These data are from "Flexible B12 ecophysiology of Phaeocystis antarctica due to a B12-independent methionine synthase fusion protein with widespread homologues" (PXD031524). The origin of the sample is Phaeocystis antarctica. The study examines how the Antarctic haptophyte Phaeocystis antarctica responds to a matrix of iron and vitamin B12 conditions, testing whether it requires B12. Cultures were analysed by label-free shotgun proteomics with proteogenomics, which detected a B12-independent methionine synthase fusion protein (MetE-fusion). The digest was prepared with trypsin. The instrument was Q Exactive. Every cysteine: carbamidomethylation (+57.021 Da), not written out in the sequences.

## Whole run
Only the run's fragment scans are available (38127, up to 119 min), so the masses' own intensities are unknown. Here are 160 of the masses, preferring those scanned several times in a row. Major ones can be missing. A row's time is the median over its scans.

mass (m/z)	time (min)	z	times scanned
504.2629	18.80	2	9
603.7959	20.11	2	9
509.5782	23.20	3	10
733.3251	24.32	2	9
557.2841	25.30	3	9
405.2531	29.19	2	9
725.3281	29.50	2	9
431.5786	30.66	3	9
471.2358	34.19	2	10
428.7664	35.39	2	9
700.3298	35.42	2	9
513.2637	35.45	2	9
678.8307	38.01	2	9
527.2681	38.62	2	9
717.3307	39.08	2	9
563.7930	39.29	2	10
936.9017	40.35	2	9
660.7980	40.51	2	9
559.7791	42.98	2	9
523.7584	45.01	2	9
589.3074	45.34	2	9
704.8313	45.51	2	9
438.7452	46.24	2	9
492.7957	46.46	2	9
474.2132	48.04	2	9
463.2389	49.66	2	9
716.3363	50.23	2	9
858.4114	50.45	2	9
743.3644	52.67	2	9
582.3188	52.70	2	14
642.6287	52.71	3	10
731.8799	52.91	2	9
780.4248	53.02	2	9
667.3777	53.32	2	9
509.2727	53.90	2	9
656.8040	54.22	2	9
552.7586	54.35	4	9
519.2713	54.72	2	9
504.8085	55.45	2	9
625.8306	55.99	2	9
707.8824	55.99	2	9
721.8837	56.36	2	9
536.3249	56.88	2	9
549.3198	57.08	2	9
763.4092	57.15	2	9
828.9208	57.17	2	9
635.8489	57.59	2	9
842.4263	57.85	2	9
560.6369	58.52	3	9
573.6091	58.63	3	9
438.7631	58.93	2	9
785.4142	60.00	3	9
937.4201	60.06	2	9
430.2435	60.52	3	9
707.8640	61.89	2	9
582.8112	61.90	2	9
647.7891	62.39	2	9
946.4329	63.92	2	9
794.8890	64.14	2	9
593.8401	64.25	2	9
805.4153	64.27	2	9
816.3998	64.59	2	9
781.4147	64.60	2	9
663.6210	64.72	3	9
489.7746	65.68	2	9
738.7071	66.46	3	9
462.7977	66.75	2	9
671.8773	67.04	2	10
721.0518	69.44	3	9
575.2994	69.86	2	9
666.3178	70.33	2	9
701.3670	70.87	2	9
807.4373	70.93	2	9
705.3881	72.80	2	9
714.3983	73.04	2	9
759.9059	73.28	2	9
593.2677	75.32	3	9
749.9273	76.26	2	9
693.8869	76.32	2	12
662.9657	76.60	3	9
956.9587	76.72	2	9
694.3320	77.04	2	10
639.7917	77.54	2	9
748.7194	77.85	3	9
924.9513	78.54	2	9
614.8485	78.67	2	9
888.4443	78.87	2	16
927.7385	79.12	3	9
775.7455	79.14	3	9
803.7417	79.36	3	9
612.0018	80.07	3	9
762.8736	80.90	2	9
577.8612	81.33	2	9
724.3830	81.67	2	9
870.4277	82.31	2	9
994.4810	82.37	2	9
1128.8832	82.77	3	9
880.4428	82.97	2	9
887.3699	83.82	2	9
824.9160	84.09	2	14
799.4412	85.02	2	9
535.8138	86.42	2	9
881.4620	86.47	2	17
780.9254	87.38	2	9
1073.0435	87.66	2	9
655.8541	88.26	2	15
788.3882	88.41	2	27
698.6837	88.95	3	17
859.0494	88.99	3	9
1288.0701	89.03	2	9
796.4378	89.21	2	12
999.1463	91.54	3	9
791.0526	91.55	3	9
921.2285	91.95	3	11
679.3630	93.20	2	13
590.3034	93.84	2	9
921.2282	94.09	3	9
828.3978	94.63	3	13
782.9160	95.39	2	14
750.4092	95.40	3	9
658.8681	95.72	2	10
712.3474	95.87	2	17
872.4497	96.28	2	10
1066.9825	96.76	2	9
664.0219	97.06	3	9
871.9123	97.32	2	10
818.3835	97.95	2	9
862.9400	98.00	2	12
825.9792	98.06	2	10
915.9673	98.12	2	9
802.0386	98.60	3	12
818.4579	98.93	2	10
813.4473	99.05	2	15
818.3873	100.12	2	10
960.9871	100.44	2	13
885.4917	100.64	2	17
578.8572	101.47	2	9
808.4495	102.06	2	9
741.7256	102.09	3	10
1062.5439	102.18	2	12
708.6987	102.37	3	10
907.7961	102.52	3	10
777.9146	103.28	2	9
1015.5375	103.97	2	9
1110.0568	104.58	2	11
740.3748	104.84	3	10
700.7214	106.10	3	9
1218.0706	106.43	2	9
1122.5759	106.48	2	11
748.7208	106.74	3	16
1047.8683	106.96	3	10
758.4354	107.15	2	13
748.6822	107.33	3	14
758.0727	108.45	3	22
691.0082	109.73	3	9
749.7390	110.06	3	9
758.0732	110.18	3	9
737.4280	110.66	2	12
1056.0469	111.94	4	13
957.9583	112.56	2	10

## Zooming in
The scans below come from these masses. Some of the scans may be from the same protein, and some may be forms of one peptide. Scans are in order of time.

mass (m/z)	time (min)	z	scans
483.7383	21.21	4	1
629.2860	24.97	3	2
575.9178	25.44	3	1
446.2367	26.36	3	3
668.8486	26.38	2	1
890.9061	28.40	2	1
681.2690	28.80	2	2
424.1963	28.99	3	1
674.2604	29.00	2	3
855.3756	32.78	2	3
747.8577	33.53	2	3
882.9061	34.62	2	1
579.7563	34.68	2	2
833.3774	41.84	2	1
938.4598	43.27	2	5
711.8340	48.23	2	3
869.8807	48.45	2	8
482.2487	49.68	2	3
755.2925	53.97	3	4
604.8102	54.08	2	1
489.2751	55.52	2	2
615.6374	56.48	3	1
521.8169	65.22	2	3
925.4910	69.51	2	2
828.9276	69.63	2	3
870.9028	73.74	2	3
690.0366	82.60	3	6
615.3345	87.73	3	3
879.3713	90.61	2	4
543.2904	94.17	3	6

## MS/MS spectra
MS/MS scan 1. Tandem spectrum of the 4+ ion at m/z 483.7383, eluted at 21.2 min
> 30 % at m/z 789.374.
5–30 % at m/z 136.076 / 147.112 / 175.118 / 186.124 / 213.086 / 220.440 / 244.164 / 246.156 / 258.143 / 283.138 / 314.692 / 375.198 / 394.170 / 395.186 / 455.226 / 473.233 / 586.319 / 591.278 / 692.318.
Candidate sequences:
  KADGTLEENGKPTSEEAR: very likely, 90%
From: Uncharacterized protein (PANT1444_LOCUS713, A0A7S0HBI1)
Ion assignments: 789.374 y7, 246.156 y2, 586.319 b6, 473.233 b5, 175.118 y1, 455.226 b5-H2O, 395.186 y7²⁺, 591.278 y5, 186.124 int. GK, 375.198 y3, 692.318 y6

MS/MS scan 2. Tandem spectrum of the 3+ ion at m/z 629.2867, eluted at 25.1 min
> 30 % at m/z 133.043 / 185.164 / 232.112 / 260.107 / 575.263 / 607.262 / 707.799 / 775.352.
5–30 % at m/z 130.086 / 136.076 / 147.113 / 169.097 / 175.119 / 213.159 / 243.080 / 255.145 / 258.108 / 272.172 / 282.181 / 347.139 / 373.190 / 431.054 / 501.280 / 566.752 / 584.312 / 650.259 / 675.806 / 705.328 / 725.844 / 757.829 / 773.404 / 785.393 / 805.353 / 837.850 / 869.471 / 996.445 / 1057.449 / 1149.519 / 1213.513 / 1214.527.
Candidate sequences:
  IVCVSNPGCNHM[Oxidation]QTPR: very likely, 90%
From: Uncharacterized protein (PANT1444_LOCUS10976, A0A7S0HJ35)
Ion assignments: 185.164 a2, 607.262 y10²⁺, 575.263 y10-CH4SO²⁺, 133.043 immonium C(cam), 707.799 y12²⁺, 213.159 b2, 175.119 y1, 1149.519 y10-CH4SO, 272.172 y2, 584.312 y5-CH4SO, 1214.527 y10 isotope, 373.190 b3, 255.145 y2-NH3, 501.280 y4, 1213.513 y10, 347.139 int. CVS

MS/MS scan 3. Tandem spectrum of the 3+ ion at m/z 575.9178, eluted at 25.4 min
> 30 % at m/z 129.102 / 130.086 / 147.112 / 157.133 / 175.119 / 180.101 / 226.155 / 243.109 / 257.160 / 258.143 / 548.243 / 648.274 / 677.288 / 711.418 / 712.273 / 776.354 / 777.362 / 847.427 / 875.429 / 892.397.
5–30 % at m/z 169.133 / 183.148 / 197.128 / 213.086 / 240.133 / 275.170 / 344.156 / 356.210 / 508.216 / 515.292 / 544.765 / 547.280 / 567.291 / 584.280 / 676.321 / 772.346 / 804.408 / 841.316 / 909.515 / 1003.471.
Candidate sequences:
  NQTPITTEEGM[Oxidation]DM[Oxidation]AR: very likely, 90%
From: a variant or close relative of Uncharacterized protein (PANT1444_LOCUS16950, A0A7S0F3M7)
Ion assignments: 243.109 b2, 648.274 y6-CH4SO, 175.119 y1, 712.273 y6, 508.216 y4, 344.156 b3, 841.316 y7

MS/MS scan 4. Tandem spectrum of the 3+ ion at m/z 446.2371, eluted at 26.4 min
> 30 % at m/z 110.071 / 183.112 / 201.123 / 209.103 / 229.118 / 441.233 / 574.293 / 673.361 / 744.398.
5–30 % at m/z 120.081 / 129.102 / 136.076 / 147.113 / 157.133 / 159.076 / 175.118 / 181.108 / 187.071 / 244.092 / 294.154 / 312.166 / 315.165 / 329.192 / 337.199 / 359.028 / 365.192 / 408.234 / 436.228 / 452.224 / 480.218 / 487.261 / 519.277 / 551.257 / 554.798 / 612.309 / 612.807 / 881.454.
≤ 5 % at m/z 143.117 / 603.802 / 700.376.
Candidate sequences:
  LDAGVHAVSGTPGR: near certain, 99%
From: RNA helicase (PANT1444_LOCUS2706, A0A7S0E1Y7)
Ion assignments: 110.071 immonium H, 744.398 y8, 673.361 y7, 574.293 y6, 441.233 y9²⁺, 201.123 a2, 229.118 b2, 209.103 int. HA, 244.092 int. DAG, 329.192 y3, 365.192 int. AGVH, 175.118 y1, 881.454 y9, 312.166 y3-NH3, 612.807 y13²⁺ isotope, 554.798 y12²⁺, 487.261 y5, 612.309 y13²⁺, 187.071 int. DA, 159.076 int. GT, 294.154 int. GVH, 315.165 int. AVSG, 181.108 int. HA-CO, 519.277 y11²⁺

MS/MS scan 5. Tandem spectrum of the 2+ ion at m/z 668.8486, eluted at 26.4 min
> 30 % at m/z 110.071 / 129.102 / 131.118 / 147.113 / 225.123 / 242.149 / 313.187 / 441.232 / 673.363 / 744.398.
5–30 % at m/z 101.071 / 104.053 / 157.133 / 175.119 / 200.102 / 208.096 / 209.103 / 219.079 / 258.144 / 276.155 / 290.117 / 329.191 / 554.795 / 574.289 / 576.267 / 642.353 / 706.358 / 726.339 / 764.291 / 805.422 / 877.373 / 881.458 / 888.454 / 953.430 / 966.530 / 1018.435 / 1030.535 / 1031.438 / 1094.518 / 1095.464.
The same neutral mass as scan 4, in a different charge state and at about the same time. The peaks in common include scan 4's y1, y3, y6, y7, y8, y9, y9²⁺ and y12²⁺.
Candidate sequences:
  LDAGVHAVSGTPGR: very likely, 90%
From: RNA helicase (PANT1444_LOCUS2706, A0A7S0E1Y7)
Ion assignments: 744.398 y8, 441.232 y9²⁺, 110.071 immonium H, 673.363 y7, 881.458 y9, 574.289 y6, 175.119 y1, 329.191 y3, 554.795 y12²⁺, 258.144 int. AVS

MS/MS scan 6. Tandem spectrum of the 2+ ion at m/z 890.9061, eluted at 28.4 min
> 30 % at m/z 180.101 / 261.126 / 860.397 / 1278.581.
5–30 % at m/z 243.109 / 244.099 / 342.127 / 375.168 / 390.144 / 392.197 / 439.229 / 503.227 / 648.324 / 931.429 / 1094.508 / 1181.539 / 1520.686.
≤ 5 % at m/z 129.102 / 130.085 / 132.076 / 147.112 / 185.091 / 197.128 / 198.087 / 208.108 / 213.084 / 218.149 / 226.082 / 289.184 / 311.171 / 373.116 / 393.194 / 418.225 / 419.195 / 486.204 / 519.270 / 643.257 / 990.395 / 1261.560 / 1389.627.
Candidate sequences:
  LM[Oxidation]NQPSYAPDETEAAK: near certain, 99%
From: WW domain-containing protein (PANT1444_LOCUS17147, A0A7S0HW13)
Ion assignments: 1278.581 y12, 860.397 y8, 261.126 b2, 931.429 y9, 375.168 b3, 503.227 b4, 390.144 int. M[Oxidation]NQ, 1094.508 y10, 439.229 b4-CH4SO, 648.324 y6, 243.109 int. NQ, 342.127 int. PDE, 1181.539 y11, 1520.686 y14, 311.171 b3-CH4SO, 1389.627 y13-NH3, 519.270 y5, 486.204 b4-NH3, 218.149 y2, 643.257 int. PDETEA, 1261.560 y12-NH3, 418.225 y4, 289.184 y3, 197.128 b2-CH4SO, 185.091 int. PS, 213.084 int. PD, 147.112 y1, 130.085 y1-NH3, 129.102 y1-H2O

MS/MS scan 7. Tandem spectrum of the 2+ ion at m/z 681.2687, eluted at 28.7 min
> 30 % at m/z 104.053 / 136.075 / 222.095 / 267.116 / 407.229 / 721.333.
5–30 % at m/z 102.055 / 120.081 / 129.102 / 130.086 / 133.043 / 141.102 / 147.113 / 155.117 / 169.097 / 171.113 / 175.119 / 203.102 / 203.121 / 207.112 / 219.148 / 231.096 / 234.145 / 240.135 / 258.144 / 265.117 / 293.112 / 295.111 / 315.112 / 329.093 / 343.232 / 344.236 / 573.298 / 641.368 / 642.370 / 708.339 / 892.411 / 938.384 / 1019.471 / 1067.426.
Candidate sequences: unassigned

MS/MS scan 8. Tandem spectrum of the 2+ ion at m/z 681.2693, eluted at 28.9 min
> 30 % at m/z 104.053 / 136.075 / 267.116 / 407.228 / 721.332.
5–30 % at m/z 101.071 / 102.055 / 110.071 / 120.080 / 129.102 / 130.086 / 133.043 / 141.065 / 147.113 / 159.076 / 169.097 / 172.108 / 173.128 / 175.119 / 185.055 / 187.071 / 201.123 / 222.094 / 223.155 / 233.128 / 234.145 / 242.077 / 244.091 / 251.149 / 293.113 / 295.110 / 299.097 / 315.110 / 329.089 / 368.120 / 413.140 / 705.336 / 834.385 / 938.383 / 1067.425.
Candidate sequences: unidentified

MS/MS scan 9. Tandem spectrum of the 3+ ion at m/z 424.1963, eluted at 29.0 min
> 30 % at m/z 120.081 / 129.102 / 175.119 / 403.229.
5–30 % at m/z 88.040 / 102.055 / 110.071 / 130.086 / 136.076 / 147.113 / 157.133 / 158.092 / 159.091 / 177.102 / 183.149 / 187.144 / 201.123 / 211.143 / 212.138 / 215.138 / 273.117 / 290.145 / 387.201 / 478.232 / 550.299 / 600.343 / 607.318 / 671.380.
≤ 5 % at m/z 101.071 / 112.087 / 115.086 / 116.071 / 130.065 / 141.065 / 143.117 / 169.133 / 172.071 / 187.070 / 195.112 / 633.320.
Candidate sequences:
  KM[Oxidation]GESDGFLDR: near certain, 99%
From: 40S ribosomal protein S21 (PANT1444_LOCUS9766, A0A7S0ELG3)
Ion assignments: 120.081 immonium F, 175.119 y1, 403.229 y3, 290.145 y2, 102.055 immonium E, 88.040 immonium D, 607.318 y5, 212.138 b2-CH4SO, 158.092 y1-NH3, 550.299 y4, 273.117 y2-NH3, 112.087 immonium R-NH3, 187.070 int. GE

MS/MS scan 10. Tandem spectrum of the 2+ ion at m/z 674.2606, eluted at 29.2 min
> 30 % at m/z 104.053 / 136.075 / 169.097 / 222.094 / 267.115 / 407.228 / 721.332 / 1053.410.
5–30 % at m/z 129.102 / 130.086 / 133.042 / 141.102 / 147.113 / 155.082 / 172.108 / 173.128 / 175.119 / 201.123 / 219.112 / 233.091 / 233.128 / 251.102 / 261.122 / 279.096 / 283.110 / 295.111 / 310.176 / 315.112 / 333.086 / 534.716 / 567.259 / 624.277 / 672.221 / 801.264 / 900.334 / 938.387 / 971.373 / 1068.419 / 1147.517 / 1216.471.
Candidate sequences:
  MYDGCPGCPYK: near certain, 99%
From: Uncharacterized protein (PANT1444_LOCUS1775, A0A7S0H741)
Ion assignments: 267.115 a2, 721.332 y6, 136.075 immonium Y, 104.053 immonium M, 407.228 y3, 1053.410 y9, 129.102 y1-H2O, 938.387 y8, 147.113 y1, 315.112 int. GCP, 279.096 int. YD, 233.128 int. PY-CO, 133.042 immonium C(cam), 295.111 b2, 1216.471 y10, 567.259 y4, 261.122 int. PY, 333.086 int. DGC, 251.102 int. YD-CO, 155.082 int. PG, 130.086 y1-NH3, 310.176 y2, 624.277 y5

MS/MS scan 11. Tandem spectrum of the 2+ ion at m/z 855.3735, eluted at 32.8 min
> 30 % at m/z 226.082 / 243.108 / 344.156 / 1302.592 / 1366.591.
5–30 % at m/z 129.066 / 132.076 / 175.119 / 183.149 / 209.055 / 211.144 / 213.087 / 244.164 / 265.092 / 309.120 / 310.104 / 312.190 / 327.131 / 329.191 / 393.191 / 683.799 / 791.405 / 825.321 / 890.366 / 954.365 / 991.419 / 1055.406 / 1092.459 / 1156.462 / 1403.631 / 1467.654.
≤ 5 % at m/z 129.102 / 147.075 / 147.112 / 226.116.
Against scan 3, the neutral mass is about 16.00 Da lighter. Recurring here: that scan's b2, b3 and y1. Shifted by that mass: scan 3's y7 to 825.321.
Candidate sequences:
  NQTPITTEEGMDM[Oxidation]AR: very likely, 90%
  NQTPITTEEGM[Oxidation]DMAR: long shot, 5%
Localization is not certain.
From: a variant or close relative of Uncharacterized protein (PANT1444_LOCUS16950, A0A7S0F3M7)
Ion assignments for the leading candidate: 1302.592 y12-CH4SO, 243.108 b2, 1366.591 y12, 226.082 b2-NH3, 344.156 b3, 1156.462 y10, 1092.459 y10-CH4SO, 1055.406 y9, 183.149 int. PI-CO, 175.119 y1, 991.419 y9-CH4SO, 312.190 int. TPI, 1467.654 y13, 393.191 y3, 954.365 y8, 329.191 y3-CH4SO, 327.131 b3-NH3, 211.144 int. PI, 825.321 y7, 683.799 y12²⁺, 890.366 y8-CH4SO

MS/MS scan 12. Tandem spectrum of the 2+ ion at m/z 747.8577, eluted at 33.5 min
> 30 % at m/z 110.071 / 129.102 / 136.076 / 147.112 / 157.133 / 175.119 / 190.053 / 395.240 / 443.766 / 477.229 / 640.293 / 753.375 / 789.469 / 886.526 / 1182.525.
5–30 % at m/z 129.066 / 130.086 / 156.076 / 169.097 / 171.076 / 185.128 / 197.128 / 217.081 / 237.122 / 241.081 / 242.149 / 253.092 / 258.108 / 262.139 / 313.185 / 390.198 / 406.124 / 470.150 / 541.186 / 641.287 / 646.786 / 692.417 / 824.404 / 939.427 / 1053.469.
Candidate sequences:
  ALQENDALYSGADK: near certain, 99%
From: CCR4-NOT transcription complex subunit 10 (PANT1444_LOCUS12925, A0A7S0EVC9)
Ion assignments: 157.133 a2, 129.102 y1-H2O, 477.229 y5, 147.112 y1, 640.293 y6, 753.375 y7, 1182.525 y11, 136.076 immonium Y, 185.128 b2, 390.198 y4, 646.786 y12-H2O²⁺, 258.108 int. QE, 130.086 y1-NH3, 129.066 int. GA, 262.139 y2, 242.149 int. LQ, 313.185 b3

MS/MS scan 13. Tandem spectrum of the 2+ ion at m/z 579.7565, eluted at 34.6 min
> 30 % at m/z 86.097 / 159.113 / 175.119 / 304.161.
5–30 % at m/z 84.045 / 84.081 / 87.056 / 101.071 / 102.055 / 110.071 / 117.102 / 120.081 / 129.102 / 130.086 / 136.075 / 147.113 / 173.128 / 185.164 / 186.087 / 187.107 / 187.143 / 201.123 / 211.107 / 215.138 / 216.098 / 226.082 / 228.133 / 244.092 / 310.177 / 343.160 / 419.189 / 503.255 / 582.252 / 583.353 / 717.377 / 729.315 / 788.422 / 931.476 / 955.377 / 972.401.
Candidate sequences:
  SVNEFYDER: near certain, 99%
From: MGS-like domain-containing protein (PANT1444_LOCUS1874, A0A7S0DZE2)
Ion assignments: 159.113 a2, 304.161 y2, 175.119 y1, 187.107 b2, 972.401 y7, 729.315 y5, 136.075 immonium Y, 87.056 immonium N, 120.081 immonium F, 244.092 int. NE, 582.252 y4, 102.055 immonium E, 84.045 immonium E-H2O, 216.098 int. NE-CO, 343.160 int. VNE, 226.082 int. NE-H2O, 419.189 y3, 955.377 y7-NH3

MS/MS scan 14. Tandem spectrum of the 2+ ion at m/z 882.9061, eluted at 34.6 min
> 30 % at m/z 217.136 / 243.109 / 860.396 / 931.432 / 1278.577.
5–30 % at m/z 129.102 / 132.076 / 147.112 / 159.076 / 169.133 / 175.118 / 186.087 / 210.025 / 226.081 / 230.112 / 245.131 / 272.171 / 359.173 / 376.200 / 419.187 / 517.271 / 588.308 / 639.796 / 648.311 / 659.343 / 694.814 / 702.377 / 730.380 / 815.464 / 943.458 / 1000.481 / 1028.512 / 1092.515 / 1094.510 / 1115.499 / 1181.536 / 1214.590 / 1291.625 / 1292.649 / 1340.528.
Relative to scan 6, this peptide measures about 16.00 Da lighter. The peaks in common include scan 6's y1, y6, y8, y9, y11 and y12. Moved by the same mass: that scan's b2 to 245.131, b3 to 359.173.
Candidate sequences:
  LMNQPSYAPDETEAAK: near certain, 99%
From: WW domain-containing protein (PANT1444_LOCUS17147, A0A7S0HW13)
Ion assignments: 1278.577 y12, 860.396 y8, 217.136 a2, 931.432 y9, 243.109 int. NQ, 245.131 b2, 359.173 b3, 1181.536 y11, 129.102 y1-H2O, 648.311 y6, 694.814 y13-H2O²⁺, 639.796 y12²⁺, 147.112 y1

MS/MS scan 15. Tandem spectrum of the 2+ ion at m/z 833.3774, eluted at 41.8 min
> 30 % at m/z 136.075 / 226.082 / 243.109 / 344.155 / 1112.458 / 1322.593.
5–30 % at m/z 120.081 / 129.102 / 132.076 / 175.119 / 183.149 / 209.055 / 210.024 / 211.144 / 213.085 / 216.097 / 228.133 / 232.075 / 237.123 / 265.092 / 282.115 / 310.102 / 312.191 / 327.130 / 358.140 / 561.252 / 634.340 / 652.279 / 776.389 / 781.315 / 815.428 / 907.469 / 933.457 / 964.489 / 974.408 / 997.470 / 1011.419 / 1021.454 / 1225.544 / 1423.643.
Candidate sequences:
  NQTPITTEEGMDMAK: near certain, 99%
From: Uncharacterized protein (PANT1444_LOCUS16950, A0A7S0F3M7)
Ion assignments: 1322.593 y12, 243.109 b2, 226.082 b2-NH3, 1112.458 y10, 344.155 b3, 129.102 y1-H2O, 183.149 int. PI-CO, 327.130 b3-NH3, 1423.643 y13, 1011.419 y9, 652.279 y6, 781.315 y7, 1225.544 y11, 211.144 int. PI, 312.191 int. TPI

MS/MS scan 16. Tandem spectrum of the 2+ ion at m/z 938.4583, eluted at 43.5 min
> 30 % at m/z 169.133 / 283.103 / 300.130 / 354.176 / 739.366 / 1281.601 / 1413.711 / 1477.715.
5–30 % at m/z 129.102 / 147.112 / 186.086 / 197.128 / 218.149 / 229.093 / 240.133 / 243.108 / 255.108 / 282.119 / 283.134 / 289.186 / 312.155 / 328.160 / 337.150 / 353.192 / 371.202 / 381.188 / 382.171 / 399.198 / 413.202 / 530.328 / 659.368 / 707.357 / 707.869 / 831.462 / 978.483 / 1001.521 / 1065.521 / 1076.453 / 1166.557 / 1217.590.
Candidate sequences:
  ANGGVPVDTSM[Oxidation]TAEQLAAK: near certain, 98%
From: Uncharacterized protein (PANT1444_LOCUS8361, A0A7S0HLR3)
Ion assignments: 1477.715 y14, 1413.711 y14-CH4SO, 283.103 b4-NH3, 739.366 y14²⁺, 1281.601 y12, 169.133 int. VP-CO, 300.130 b4, 371.202 a5, 312.155 int. PVD, 382.171 b5-NH3, 282.119 b4-H2O, 197.128 int. VP, 1217.590 y12-CH4SO, 229.093 int. NGG, 289.186 y3, 707.357 y14-CH4SO²⁺, 218.149 y2, 831.462 y8, 1065.521 y10, 147.112 y1, 328.160 int. NGGV, 413.202 int. PVDT, 186.086 b2, 129.102 y1-H2O, 1001.521 y10-CH4SO, 659.368 y6, 530.328 y5, 243.108 b3, 978.483 y9, 381.188 b5-H2O, 399.198 b5

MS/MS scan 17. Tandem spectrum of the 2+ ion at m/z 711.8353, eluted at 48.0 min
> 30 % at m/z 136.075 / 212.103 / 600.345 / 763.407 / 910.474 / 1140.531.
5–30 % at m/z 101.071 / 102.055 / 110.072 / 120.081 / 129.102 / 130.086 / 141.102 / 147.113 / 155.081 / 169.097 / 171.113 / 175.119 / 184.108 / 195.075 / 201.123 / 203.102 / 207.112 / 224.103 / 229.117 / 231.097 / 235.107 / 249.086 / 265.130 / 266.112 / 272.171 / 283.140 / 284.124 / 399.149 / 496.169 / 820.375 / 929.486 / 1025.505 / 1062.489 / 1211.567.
Candidate sequences:
  AATDMLDVTSDAGR: toss-up, 60%
  KTDPGSSFNWQR: long shot, 5%
  something unlisted: long shot, 35%
The evidence is split between these peptides.
From: Inositol hexakisphosphate and diphosphoinositol-pentakisphosphate kinase (PANT1444_LOCUS14398, A0A7S0EX68), if the peptide is right
Ion assignments for the leading candidate: 175.119 y1, 820.375 y8

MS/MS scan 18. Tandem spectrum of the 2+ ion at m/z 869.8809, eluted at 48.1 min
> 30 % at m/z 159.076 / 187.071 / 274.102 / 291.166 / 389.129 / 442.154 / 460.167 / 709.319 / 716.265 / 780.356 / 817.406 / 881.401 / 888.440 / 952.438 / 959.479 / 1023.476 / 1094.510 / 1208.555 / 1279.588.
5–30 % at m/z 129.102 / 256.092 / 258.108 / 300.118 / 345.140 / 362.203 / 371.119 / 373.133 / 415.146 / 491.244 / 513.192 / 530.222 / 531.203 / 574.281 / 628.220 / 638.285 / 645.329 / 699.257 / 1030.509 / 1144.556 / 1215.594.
Candidate sequences:
  DASDAANAAATAAM[Oxidation]EASGK: near certain, 99%
From: Uncharacterized protein (PANT1444_LOCUS8361, A0A7S0HLR3)
Ion assignments: 1023.476 y11, 952.438 y10, 1208.555 y13, 881.401 y9, 959.479 y11-CH4SO, 888.440 y10-CH4SO, 187.071 b2, 1094.510 y12, 274.102 b3, 460.167 b5, 442.154 b5-H2O, 1279.588 y14, 780.356 y8, 291.166 y3, 817.406 y9-CH4SO, 389.129 b4, 159.076 a2, 709.319 y7, 531.203 b6, 513.192 b6-H2O, 1030.509 y12-CH4SO, 371.119 b4-H2O, 1144.556 y13-CH4SO, 638.285 y6, 362.203 y4, 491.244 y5, 129.102 y1-H2O, 258.108 int. DAA, 628.220 b7-NH3, 699.257 b8-NH3, 345.140 int. ASDA, 1215.594 y14-CH4SO, 574.281 y6-CH4SO, 256.092 b3-H2O

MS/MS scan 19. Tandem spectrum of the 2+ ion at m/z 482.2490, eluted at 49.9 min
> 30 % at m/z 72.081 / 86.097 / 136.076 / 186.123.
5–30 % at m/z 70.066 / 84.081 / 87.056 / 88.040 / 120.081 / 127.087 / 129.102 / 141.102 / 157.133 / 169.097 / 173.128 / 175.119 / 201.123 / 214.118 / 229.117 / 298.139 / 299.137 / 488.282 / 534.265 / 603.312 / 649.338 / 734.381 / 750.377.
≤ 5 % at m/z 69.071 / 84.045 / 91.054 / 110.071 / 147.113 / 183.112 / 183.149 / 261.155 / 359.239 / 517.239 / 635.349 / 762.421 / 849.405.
Candidate sequences:
  NVFDEAIR: near certain, 99%
From: Uncharacterized protein (PANT1444_LOCUS16950, A0A7S0F3M7)
Ion assignments: 86.097 immonium L/I, 186.123 a2, 72.081 immonium V, 175.119 y1, 120.081 immonium F, 750.377 y6, 488.282 y4, 88.040 immonium D, 603.312 y5, 214.118 b2, 87.056 a1, 359.239 y3, 84.045 immonium E-H2O

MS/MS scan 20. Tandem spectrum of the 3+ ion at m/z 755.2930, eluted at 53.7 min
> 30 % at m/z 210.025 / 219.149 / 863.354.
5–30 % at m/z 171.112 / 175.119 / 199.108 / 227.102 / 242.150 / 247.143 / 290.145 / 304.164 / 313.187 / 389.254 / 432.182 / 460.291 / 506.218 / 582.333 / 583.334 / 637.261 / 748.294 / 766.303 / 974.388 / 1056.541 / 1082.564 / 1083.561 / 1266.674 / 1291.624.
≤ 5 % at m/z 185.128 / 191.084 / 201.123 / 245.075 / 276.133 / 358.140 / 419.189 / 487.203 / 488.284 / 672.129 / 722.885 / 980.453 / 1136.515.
Candidate sequences: none found

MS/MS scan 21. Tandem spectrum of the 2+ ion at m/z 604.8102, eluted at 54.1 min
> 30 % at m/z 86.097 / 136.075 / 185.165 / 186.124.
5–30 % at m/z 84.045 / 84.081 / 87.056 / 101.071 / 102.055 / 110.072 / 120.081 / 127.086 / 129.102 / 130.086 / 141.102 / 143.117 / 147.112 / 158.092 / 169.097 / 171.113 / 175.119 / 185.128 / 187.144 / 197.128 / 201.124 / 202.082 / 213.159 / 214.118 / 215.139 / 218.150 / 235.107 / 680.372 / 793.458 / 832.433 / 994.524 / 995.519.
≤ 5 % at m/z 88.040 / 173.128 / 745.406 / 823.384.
Candidate sequences:
  NVYSGLIEDAK: near certain, 99%
From: Uncharacterized protein (PANT1444_LOCUS10572, A0A7S0EMR9)
Ion assignments: 86.097 immonium L/I, 186.124 a2, 136.075 immonium Y, 129.102 y1-H2O, 84.081 immonium K-NH3, 147.112 y1, 84.045 immonium E-H2O, 171.113 int. GL, 214.118 b2, 102.055 immonium E, 130.086 y1-NH3, 143.117 int. GL-CO, 87.056 a1, 218.150 y2, 201.124 y2-NH3, 832.433 y8, 88.040 immonium D, 745.406 y7

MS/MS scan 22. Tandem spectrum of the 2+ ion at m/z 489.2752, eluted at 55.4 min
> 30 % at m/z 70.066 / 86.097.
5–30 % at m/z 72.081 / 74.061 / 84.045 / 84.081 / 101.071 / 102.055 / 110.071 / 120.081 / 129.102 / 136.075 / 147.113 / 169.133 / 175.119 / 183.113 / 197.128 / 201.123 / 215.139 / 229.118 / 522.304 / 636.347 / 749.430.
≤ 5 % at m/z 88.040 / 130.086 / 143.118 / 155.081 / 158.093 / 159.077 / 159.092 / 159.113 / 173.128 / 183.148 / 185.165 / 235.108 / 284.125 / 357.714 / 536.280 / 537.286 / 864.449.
Candidate sequences:
  LDLNYAIR: near certain, 99%
From: MGS-like domain-containing protein (PANT1444_LOCUS1874, A0A7S0DZE2)
Ion assignments: 86.097 immonium L/I, 136.075 immonium Y, 175.119 y1, 201.123 a2, 229.118 b2, 636.347 y5, 749.430 y6, 522.304 y4, 864.449 y7, 235.108 int. YA, 158.093 y1-NH3, 88.040 immonium D

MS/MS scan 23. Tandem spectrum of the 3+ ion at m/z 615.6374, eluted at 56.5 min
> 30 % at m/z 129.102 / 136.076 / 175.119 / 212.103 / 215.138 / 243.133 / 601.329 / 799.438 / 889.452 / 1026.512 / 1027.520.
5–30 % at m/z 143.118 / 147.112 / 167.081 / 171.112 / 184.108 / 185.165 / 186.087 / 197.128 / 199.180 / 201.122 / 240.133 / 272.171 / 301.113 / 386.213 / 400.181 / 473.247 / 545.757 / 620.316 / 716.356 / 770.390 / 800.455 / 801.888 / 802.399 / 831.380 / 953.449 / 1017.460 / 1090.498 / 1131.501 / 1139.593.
Candidate sequences:
  LEANDVIHSM[Oxidation]VFSPNR: very likely, 90%
From: Guanine nucleotide-binding protein subunit beta-like protein (PANT1444_LOCUS20531, A0A7S0I4M9)
Ion assignments: 215.138 a2, 243.133 b2, 175.119 y1, 1027.520 y9-CH4SO isotope, 1026.512 y9-CH4SO, 889.452 y8-CH4SO, 301.113 int. AND, 545.757 y9²⁺, 953.449 y8, 1090.498 y9, 620.316 y5, 386.213 y3, 801.888 y14²⁺, 400.181 int. ANDV, 473.247 y4, 1139.593 y10-CH4SO

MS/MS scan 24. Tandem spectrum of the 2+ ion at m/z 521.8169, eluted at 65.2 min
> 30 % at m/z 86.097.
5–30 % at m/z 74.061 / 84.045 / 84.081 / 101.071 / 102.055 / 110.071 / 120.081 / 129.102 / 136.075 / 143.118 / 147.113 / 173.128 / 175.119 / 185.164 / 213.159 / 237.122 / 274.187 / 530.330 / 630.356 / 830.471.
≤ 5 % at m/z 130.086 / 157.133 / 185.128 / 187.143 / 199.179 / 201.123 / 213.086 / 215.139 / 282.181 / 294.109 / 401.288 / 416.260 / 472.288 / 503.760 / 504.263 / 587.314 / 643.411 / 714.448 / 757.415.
Candidate sequences:
  LVSILQDVR: near certain, 99%
From: alanine--tRNA ligase (PANT1444_LOCUS16739, A0A7S0HVX7)
Ion assignments: 86.097 immonium L/I, 185.164 a2, 175.119 y1, 830.471 y7, 274.187 y2, 213.159 b2, 173.128 int. SI-CO, 84.045 immonium Q-NH3, 101.071 immonium Q, 630.356 y5, 201.123 int. SI, 282.181 b3-H2O

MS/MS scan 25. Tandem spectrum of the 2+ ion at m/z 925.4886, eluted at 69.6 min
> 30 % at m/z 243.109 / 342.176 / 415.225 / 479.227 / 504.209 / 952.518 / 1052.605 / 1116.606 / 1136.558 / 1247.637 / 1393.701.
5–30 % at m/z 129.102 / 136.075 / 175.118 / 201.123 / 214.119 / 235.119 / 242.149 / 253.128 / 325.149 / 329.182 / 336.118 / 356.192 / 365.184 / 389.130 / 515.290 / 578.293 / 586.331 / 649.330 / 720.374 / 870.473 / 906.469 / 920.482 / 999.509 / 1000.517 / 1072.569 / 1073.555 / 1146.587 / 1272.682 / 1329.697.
Candidate sequences:
  LSVDYGVPLVTNM[Oxidation]QVAK: very likely, 90%
From: MGS-like domain-containing protein (PANT1444_LOCUS1874, A0A7S0DZE2)
Ion assignments: 1116.606 y10, 1052.605 y10-CH4SO, 415.225 b4, 578.293 b5, 129.102 y1-H2O, 336.118 int. DYG, 201.123 b2, 136.075 immonium Y, 906.469 y8, 1272.682 y12
Likely interfering peptide: VNQIGSISESIAAVNM[Oxidation]AK, 2+, precursor 924.48. Ions: 214.119 b2, 342.176 b3, 365.184 y3, 479.227 y4, 649.330 y6, 720.374 y7, 920.482 y9, 1136.558 y11, 1393.701 y14

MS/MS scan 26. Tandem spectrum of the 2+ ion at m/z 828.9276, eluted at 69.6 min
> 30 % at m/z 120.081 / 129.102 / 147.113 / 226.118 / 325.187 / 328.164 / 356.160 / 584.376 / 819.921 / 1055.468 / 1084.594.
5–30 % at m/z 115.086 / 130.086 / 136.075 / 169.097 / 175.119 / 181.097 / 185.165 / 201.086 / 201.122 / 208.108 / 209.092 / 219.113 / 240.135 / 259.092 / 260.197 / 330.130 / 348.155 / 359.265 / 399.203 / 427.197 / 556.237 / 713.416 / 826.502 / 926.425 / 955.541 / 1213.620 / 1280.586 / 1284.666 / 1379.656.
Candidate sequences:
  QPFAEEELEPQVLK: near certain, 99%
From: Protein kinase domain-containing protein (PANT1444_LOCUS2288, A0A7S0E308)
Ion assignments: 584.376 y5, 120.081 immonium F, 226.118 b2, 1055.468 b9-H2O, 819.921 prec-H2O²⁺, 129.102 y1-H2O, 1084.594 y9, 147.113 y1, 356.160 b3-NH3, 325.187 int. PQV, 427.197 b4-NH3, 1213.620 y10, 260.197 y2, 208.108 b2-H2O, 201.086 int. AE, 348.155 int. FAE, 826.502 y7, 955.541 y8, 926.425 b8-H2O, 713.416 y6, 556.237 b5-NH3, 1280.586 b11-H2O, 330.130 int. AEE, 219.113 int. FA, 1284.666 y11, 1379.656 b12-H2O, 359.265 y3, 130.086 y1-NH3, 259.092 int. EE, 209.092 b2-NH3

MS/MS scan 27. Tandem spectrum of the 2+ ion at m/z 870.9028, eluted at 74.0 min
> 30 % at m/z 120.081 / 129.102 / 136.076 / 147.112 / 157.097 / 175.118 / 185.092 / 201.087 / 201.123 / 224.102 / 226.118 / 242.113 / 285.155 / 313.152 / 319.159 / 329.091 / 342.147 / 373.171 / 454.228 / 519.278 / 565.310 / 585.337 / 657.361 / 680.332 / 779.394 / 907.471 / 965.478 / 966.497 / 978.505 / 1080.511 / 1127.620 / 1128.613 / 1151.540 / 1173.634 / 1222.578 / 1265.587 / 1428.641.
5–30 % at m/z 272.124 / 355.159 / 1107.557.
Candidate sequences:
  SPGAYNADWVDLYNR: near certain, 99%
From: ATP-dependent Clp protease proteolytic subunit (PANT1444_LOCUS17727, A0A7S0HXB0)
Ion assignments: 242.113 b3, 565.310 y4, 226.118 int. PGA, 965.478 y7, 1265.587 y10, 1080.511 y8, 313.152 b4, 175.118 y1, 185.092 b2, 136.076 immonium Y, 1428.641 y11, 1151.540 y9, 157.097 a2, 285.155 a4, 224.102 b3-H2O, 680.332 y5, 779.394 y6
Likely interfering peptide: GDVTFDEASSTLTVDGK, 2+, precursor 871.41. Ions: 147.112 y1, 272.124 b3, 319.159 y3, 373.171 b4, 519.278 y5, 907.471 y9, 978.505 y10, 1107.557 y11, 1222.578 y12

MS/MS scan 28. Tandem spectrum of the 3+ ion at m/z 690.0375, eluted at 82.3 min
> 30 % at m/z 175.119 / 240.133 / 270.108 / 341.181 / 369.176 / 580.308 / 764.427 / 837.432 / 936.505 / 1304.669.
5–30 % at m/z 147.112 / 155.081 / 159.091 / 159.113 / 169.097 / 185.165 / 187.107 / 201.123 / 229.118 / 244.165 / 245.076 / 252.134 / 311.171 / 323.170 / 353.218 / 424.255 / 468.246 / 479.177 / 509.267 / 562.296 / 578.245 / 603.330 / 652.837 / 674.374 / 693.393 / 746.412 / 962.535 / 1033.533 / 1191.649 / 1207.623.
Candidate sequences:
  PATAPAALAPGDVVYADEVLK: near certain, 99%
From: Uncharacterized protein (PANT1444_LOCUS8361, A0A7S0HLR3)
Ion assignments: 270.108 int. PGD, 580.308 b7, 837.432 y7, 341.181 b4, 936.505 y8, 369.176 int. PGDV, 1304.669 y12, 240.133 int. APA, 764.427 b9, 674.374 y6, 562.296 b7-H2O, 147.112 y1, 424.255 int. PAALA, 1207.623 y11, 169.097 b2, 323.170 b4-H2O, 252.134 b3-H2O, 353.218 int. PAAL, 693.393 b8, 509.267 b6, 155.081 int. PG, 468.246 int. PGDVV, 1033.533 b12, 201.123 int. EV-CO, 652.837 y12²⁺, 245.076 int. DE, 603.330 y5, 311.171 int. APAA, 746.412 b9-H2O, 479.177 int. YADE, 229.118 int. EV

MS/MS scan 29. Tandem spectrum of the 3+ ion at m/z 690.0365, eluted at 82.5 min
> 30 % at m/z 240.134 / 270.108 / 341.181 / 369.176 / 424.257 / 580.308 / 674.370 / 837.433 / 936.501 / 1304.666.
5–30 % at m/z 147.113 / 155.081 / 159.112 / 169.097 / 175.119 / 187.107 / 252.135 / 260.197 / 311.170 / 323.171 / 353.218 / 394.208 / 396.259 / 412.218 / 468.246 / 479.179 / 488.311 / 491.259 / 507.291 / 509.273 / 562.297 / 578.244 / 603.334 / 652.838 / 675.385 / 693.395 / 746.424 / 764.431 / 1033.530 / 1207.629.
Same precursor as scan 28 and at about the same time. Recurring here: scan 28's y1, y5, y6, y7, y8, y11, y12 and y12²⁺.
Candidate sequences:
  PATAPAALAPGDVVYADEVLK: near certain, 99%
From: Uncharacterized protein (PANT1444_LOCUS8361, A0A7S0HLR3)
Ion assignments: 270.108 int. PGD, 580.308 b7, 837.433 y7, 341.181 b4, 369.176 int. PGDV, 936.501 y8, 674.370 y6, 240.134 int. APA, 424.257 int. PAALA, 1304.666 y12, 169.097 b2, 562.297 b7-H2O, 323.171 b4-H2O, 693.395 b8, 509.273 b6, 764.431 b9, 147.113 y1, 468.246 int. PGDVV, 675.385 b8-H2O, 353.218 int. PAAL, 603.334 y5, 260.197 y2, 252.135 b3-H2O, 652.838 y12²⁺, 746.424 b9-H2O, 311.170 int. APAA, 488.311 y4, 1033.530 b12, 1207.629 y11, 479.179 int. YADE, 491.259 b6-H2O, 155.081 int. PG

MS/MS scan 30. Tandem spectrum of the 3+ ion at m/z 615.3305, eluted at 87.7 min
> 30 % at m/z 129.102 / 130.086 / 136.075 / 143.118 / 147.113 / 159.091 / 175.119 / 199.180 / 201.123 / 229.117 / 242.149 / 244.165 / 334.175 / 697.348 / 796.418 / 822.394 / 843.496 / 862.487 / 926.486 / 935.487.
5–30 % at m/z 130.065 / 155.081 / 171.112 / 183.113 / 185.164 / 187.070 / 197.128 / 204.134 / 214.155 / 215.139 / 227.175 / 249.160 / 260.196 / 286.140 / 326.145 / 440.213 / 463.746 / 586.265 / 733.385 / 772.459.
Candidate sequences:
  DLKPENVLLDENGFLK: near certain, 99%
From: Protein kinase domain-containing protein (PANT1444_LOCUS2288, A0A7S0E308)
Ion assignments: 129.102 y1-H2O, 201.123 a2, 147.113 y1, 935.487 y8, 229.117 b2, 697.348 b6, 822.394 y7, 796.418 b7, 130.086 y1-NH3, 260.196 y2, 440.213 int. PENV, 204.134 y3²⁺

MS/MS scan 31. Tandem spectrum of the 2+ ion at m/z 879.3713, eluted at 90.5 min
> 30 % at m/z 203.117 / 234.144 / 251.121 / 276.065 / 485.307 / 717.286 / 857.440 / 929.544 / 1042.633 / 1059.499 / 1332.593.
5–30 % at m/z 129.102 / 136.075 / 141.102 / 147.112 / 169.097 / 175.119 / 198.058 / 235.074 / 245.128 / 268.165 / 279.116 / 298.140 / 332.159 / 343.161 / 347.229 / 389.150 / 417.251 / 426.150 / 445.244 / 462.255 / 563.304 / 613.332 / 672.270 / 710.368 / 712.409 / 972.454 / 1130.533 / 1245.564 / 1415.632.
Candidate sequences:
  FMM[Oxidation]SDASDFFTDLSK: near certain, 99%
From: Uncharacterized protein (PANT1444_LOCUS8361, A0A7S0HLR3)
Ion assignments: 251.121 a2, 1332.593 y12, 1059.499 y9, 234.144 y2, 857.440 y7, 279.116 b2, 563.304 y5, 710.368 y6, 347.229 y3, 1130.533 y10, 462.255 y4, 147.112 y1, 426.150 b3, 1245.564 y11, 129.102 y1-H2O, 1415.632 y13-CH4SO
Likely interfering peptide: DCLDNVIPAYLPAVAK, 2+, precursor 879.96. Ions: 276.065 b2, 389.150 b3, 485.307 y5, 717.286 b6, 929.544 y9, 1042.633 y10

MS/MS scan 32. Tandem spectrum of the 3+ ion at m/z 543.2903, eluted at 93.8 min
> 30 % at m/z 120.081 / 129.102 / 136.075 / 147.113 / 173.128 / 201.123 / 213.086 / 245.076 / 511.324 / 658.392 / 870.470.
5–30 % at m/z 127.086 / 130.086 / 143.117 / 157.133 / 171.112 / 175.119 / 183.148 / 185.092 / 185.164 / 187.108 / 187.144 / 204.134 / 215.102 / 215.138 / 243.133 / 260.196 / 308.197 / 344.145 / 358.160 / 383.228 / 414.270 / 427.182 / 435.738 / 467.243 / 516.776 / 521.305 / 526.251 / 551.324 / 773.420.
Candidate sequences:
  SIVDELTPDFPPIGK: near certain, 99%
From: Guanine nucleotide-binding protein subunit beta-like protein (PANT1444_LOCUS20531, A0A7S0I4M9)
Ion assignments: 173.128 a2, 511.324 y5, 120.081 immonium F, 129.102 y1-H2O, 213.086 int. PD, 201.123 b2, 658.392 y6, 147.113 y1, 245.076 int. DE, 870.470 y8, 414.270 y4, 435.738 y8²⁺, 204.134 y2, 130.086 y1-NH3, 215.102 int. VD, 773.420 y7, 344.145 int. VDE, 185.092 int. PD-CO, 187.144 int. LT-CO, 358.160 int. DEL, 215.138 int. LT, 143.117 int. IG-CO, 308.197 int. PPI, 187.108 y2-NH3, 526.251 b5-H2O, 171.112 int. IG, 243.133 int. EL

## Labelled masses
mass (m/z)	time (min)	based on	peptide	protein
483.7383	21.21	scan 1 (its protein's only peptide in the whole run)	KADGTLEENGKPTSEEAR	Uncharacterized protein (A0A7S0HBI1) (rests on one peptide)
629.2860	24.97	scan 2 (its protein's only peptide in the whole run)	IVCVSNPGCNHM[Oxidation]QTPR	Uncharacterized protein (A0A7S0HJ35) (rests on one peptide)
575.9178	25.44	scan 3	NQTPITTEEGM[Oxidation]DM[Oxidation]AR	a variant or close relative of Uncharacterized protein (A0A7S0F3M7)
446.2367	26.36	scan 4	LDAGVHAVSGTPGR	RNA helicase (A0A7S0E1Y7)
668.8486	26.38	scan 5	LDAGVHAVSGTPGR	RNA helicase (A0A7S0E1Y7)
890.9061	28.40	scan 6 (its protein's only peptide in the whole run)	LM[Oxidation]NQPSYAPDETEAAK	WW domain-containing protein (A0A7S0HW13) (rests on one peptide)
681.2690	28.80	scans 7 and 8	unlabelled	-
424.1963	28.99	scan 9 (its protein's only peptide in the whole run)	KM[Oxidation]GESDGFLDR	40S ribosomal protein S21 (A0A7S0ELG3) (rests on one peptide)
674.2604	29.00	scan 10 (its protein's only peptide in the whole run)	MYDGCPGCPYK	Uncharacterized protein (A0A7S0H741) (rests on one peptide)
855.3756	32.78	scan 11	NQTPITTEEGMDM[Oxidation]AR (site uncertain)	a variant or close relative of Uncharacterized protein (A0A7S0F3M7)
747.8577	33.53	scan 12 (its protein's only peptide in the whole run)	ALQENDALYSGADK	CCR4-NOT transcription complex subunit 10 (A0A7S0EVC9) (rests on one peptide)
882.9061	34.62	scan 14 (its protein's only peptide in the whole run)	LMNQPSYAPDETEAAK	WW domain-containing protein (A0A7S0HW13) (rests on one peptide)
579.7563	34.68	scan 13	SVNEFYDER	MGS-like domain-containing protein (A0A7S0DZE2)
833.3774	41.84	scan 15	NQTPITTEEGMDMAK	Uncharacterized protein (A0A7S0F3M7)
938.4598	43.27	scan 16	ANGGVPVDTSM[Oxidation]TAEQLAAK	Uncharacterized protein (A0A7S0HLR3)
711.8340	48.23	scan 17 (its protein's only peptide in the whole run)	AATDMLDVTSDAGR (uncertain)	Inositol hexakisphosphate and diphosphoinositol-pentakisphosphate kinase (A0A7S0EX68), if the peptide is right (rests on one peptide)
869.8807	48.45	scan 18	DASDAANAAATAAM[Oxidation]EASGK	Uncharacterized protein (A0A7S0HLR3)
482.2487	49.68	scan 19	NVFDEAIR	Uncharacterized protein (A0A7S0F3M7)
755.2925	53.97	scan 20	unlabelled	-
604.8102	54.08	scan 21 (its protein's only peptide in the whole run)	NVYSGLIEDAK	Uncharacterized protein (A0A7S0EMR9) (rests on one peptide)
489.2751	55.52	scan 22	LDLNYAIR	MGS-like domain-containing protein (A0A7S0DZE2)
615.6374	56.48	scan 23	LEANDVIHSM[Oxidation]VFSPNR	Guanine nucleotide-binding protein subunit beta-like protein (A0A7S0I4M9)
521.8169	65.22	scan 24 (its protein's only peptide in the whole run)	LVSILQDVR	alanine--tRNA ligase (A0A7S0HVX7) (rests on one peptide)
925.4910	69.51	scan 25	LSVDYGVPLVTNM[Oxidation]QVAK	MGS-like domain-containing protein (A0A7S0DZE2)
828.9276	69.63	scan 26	QPFAEEELEPQVLK	Protein kinase domain-containing protein (A0A7S0E308)
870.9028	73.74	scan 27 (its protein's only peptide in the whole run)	SPGAYNADWVDLYNR	ATP-dependent Clp protease proteolytic subunit (A0A7S0HXB0) (rests on one peptide)
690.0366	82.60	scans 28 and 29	PATAPAALAPGDVVYADEVLK	Uncharacterized protein (A0A7S0HLR3)
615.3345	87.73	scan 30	DLKPENVLLDENGFLK	Protein kinase domain-containing protein (A0A7S0E308)
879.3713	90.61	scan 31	FMM[Oxidation]SDASDFFTDLSK	Uncharacterized protein (A0A7S0HLR3)
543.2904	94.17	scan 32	SIVDELTPDFPPIGK	Guanine nucleotide-binding protein subunit beta-like protein (A0A7S0I4M9)

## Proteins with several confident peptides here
- Scans 3, 11, 15 and 19: 3 peptides of Uncharacterized protein (PANT1444_LOCUS16950, A0A7S0F3M7) or of its close relatives.
- Scans 13, 22 and 25: 3 peptides of MGS-like domain-containing protein (PANT1444_LOCUS1874, A0A7S0DZE2). These scans cover residues 143-150, 152-168 and 191-199 of its 204 residues.
- Scans 16, 18, 28, 29 and 31: 4 peptides of Uncharacterized protein (PANT1444_LOCUS8361, A0A7S0HLR3). These scans cover residues 6-26, 106-120, 124-142 and 162-180 of its 196 residues.
- Scans 23 and 32: 2 peptides of Guanine nucleotide-binding protein subunit beta-like protein (PANT1444_LOCUS20531, A0A7S0I4M9). These scans cover residues 247-262 and 282-296 of its 334 residues.
- Scans 26 and 30: 2 peptides of Protein kinase domain-containing protein (PANT1444_LOCUS2288, A0A7S0E308). These scans cover residues 178-193 and 352-365 of its 391 residues.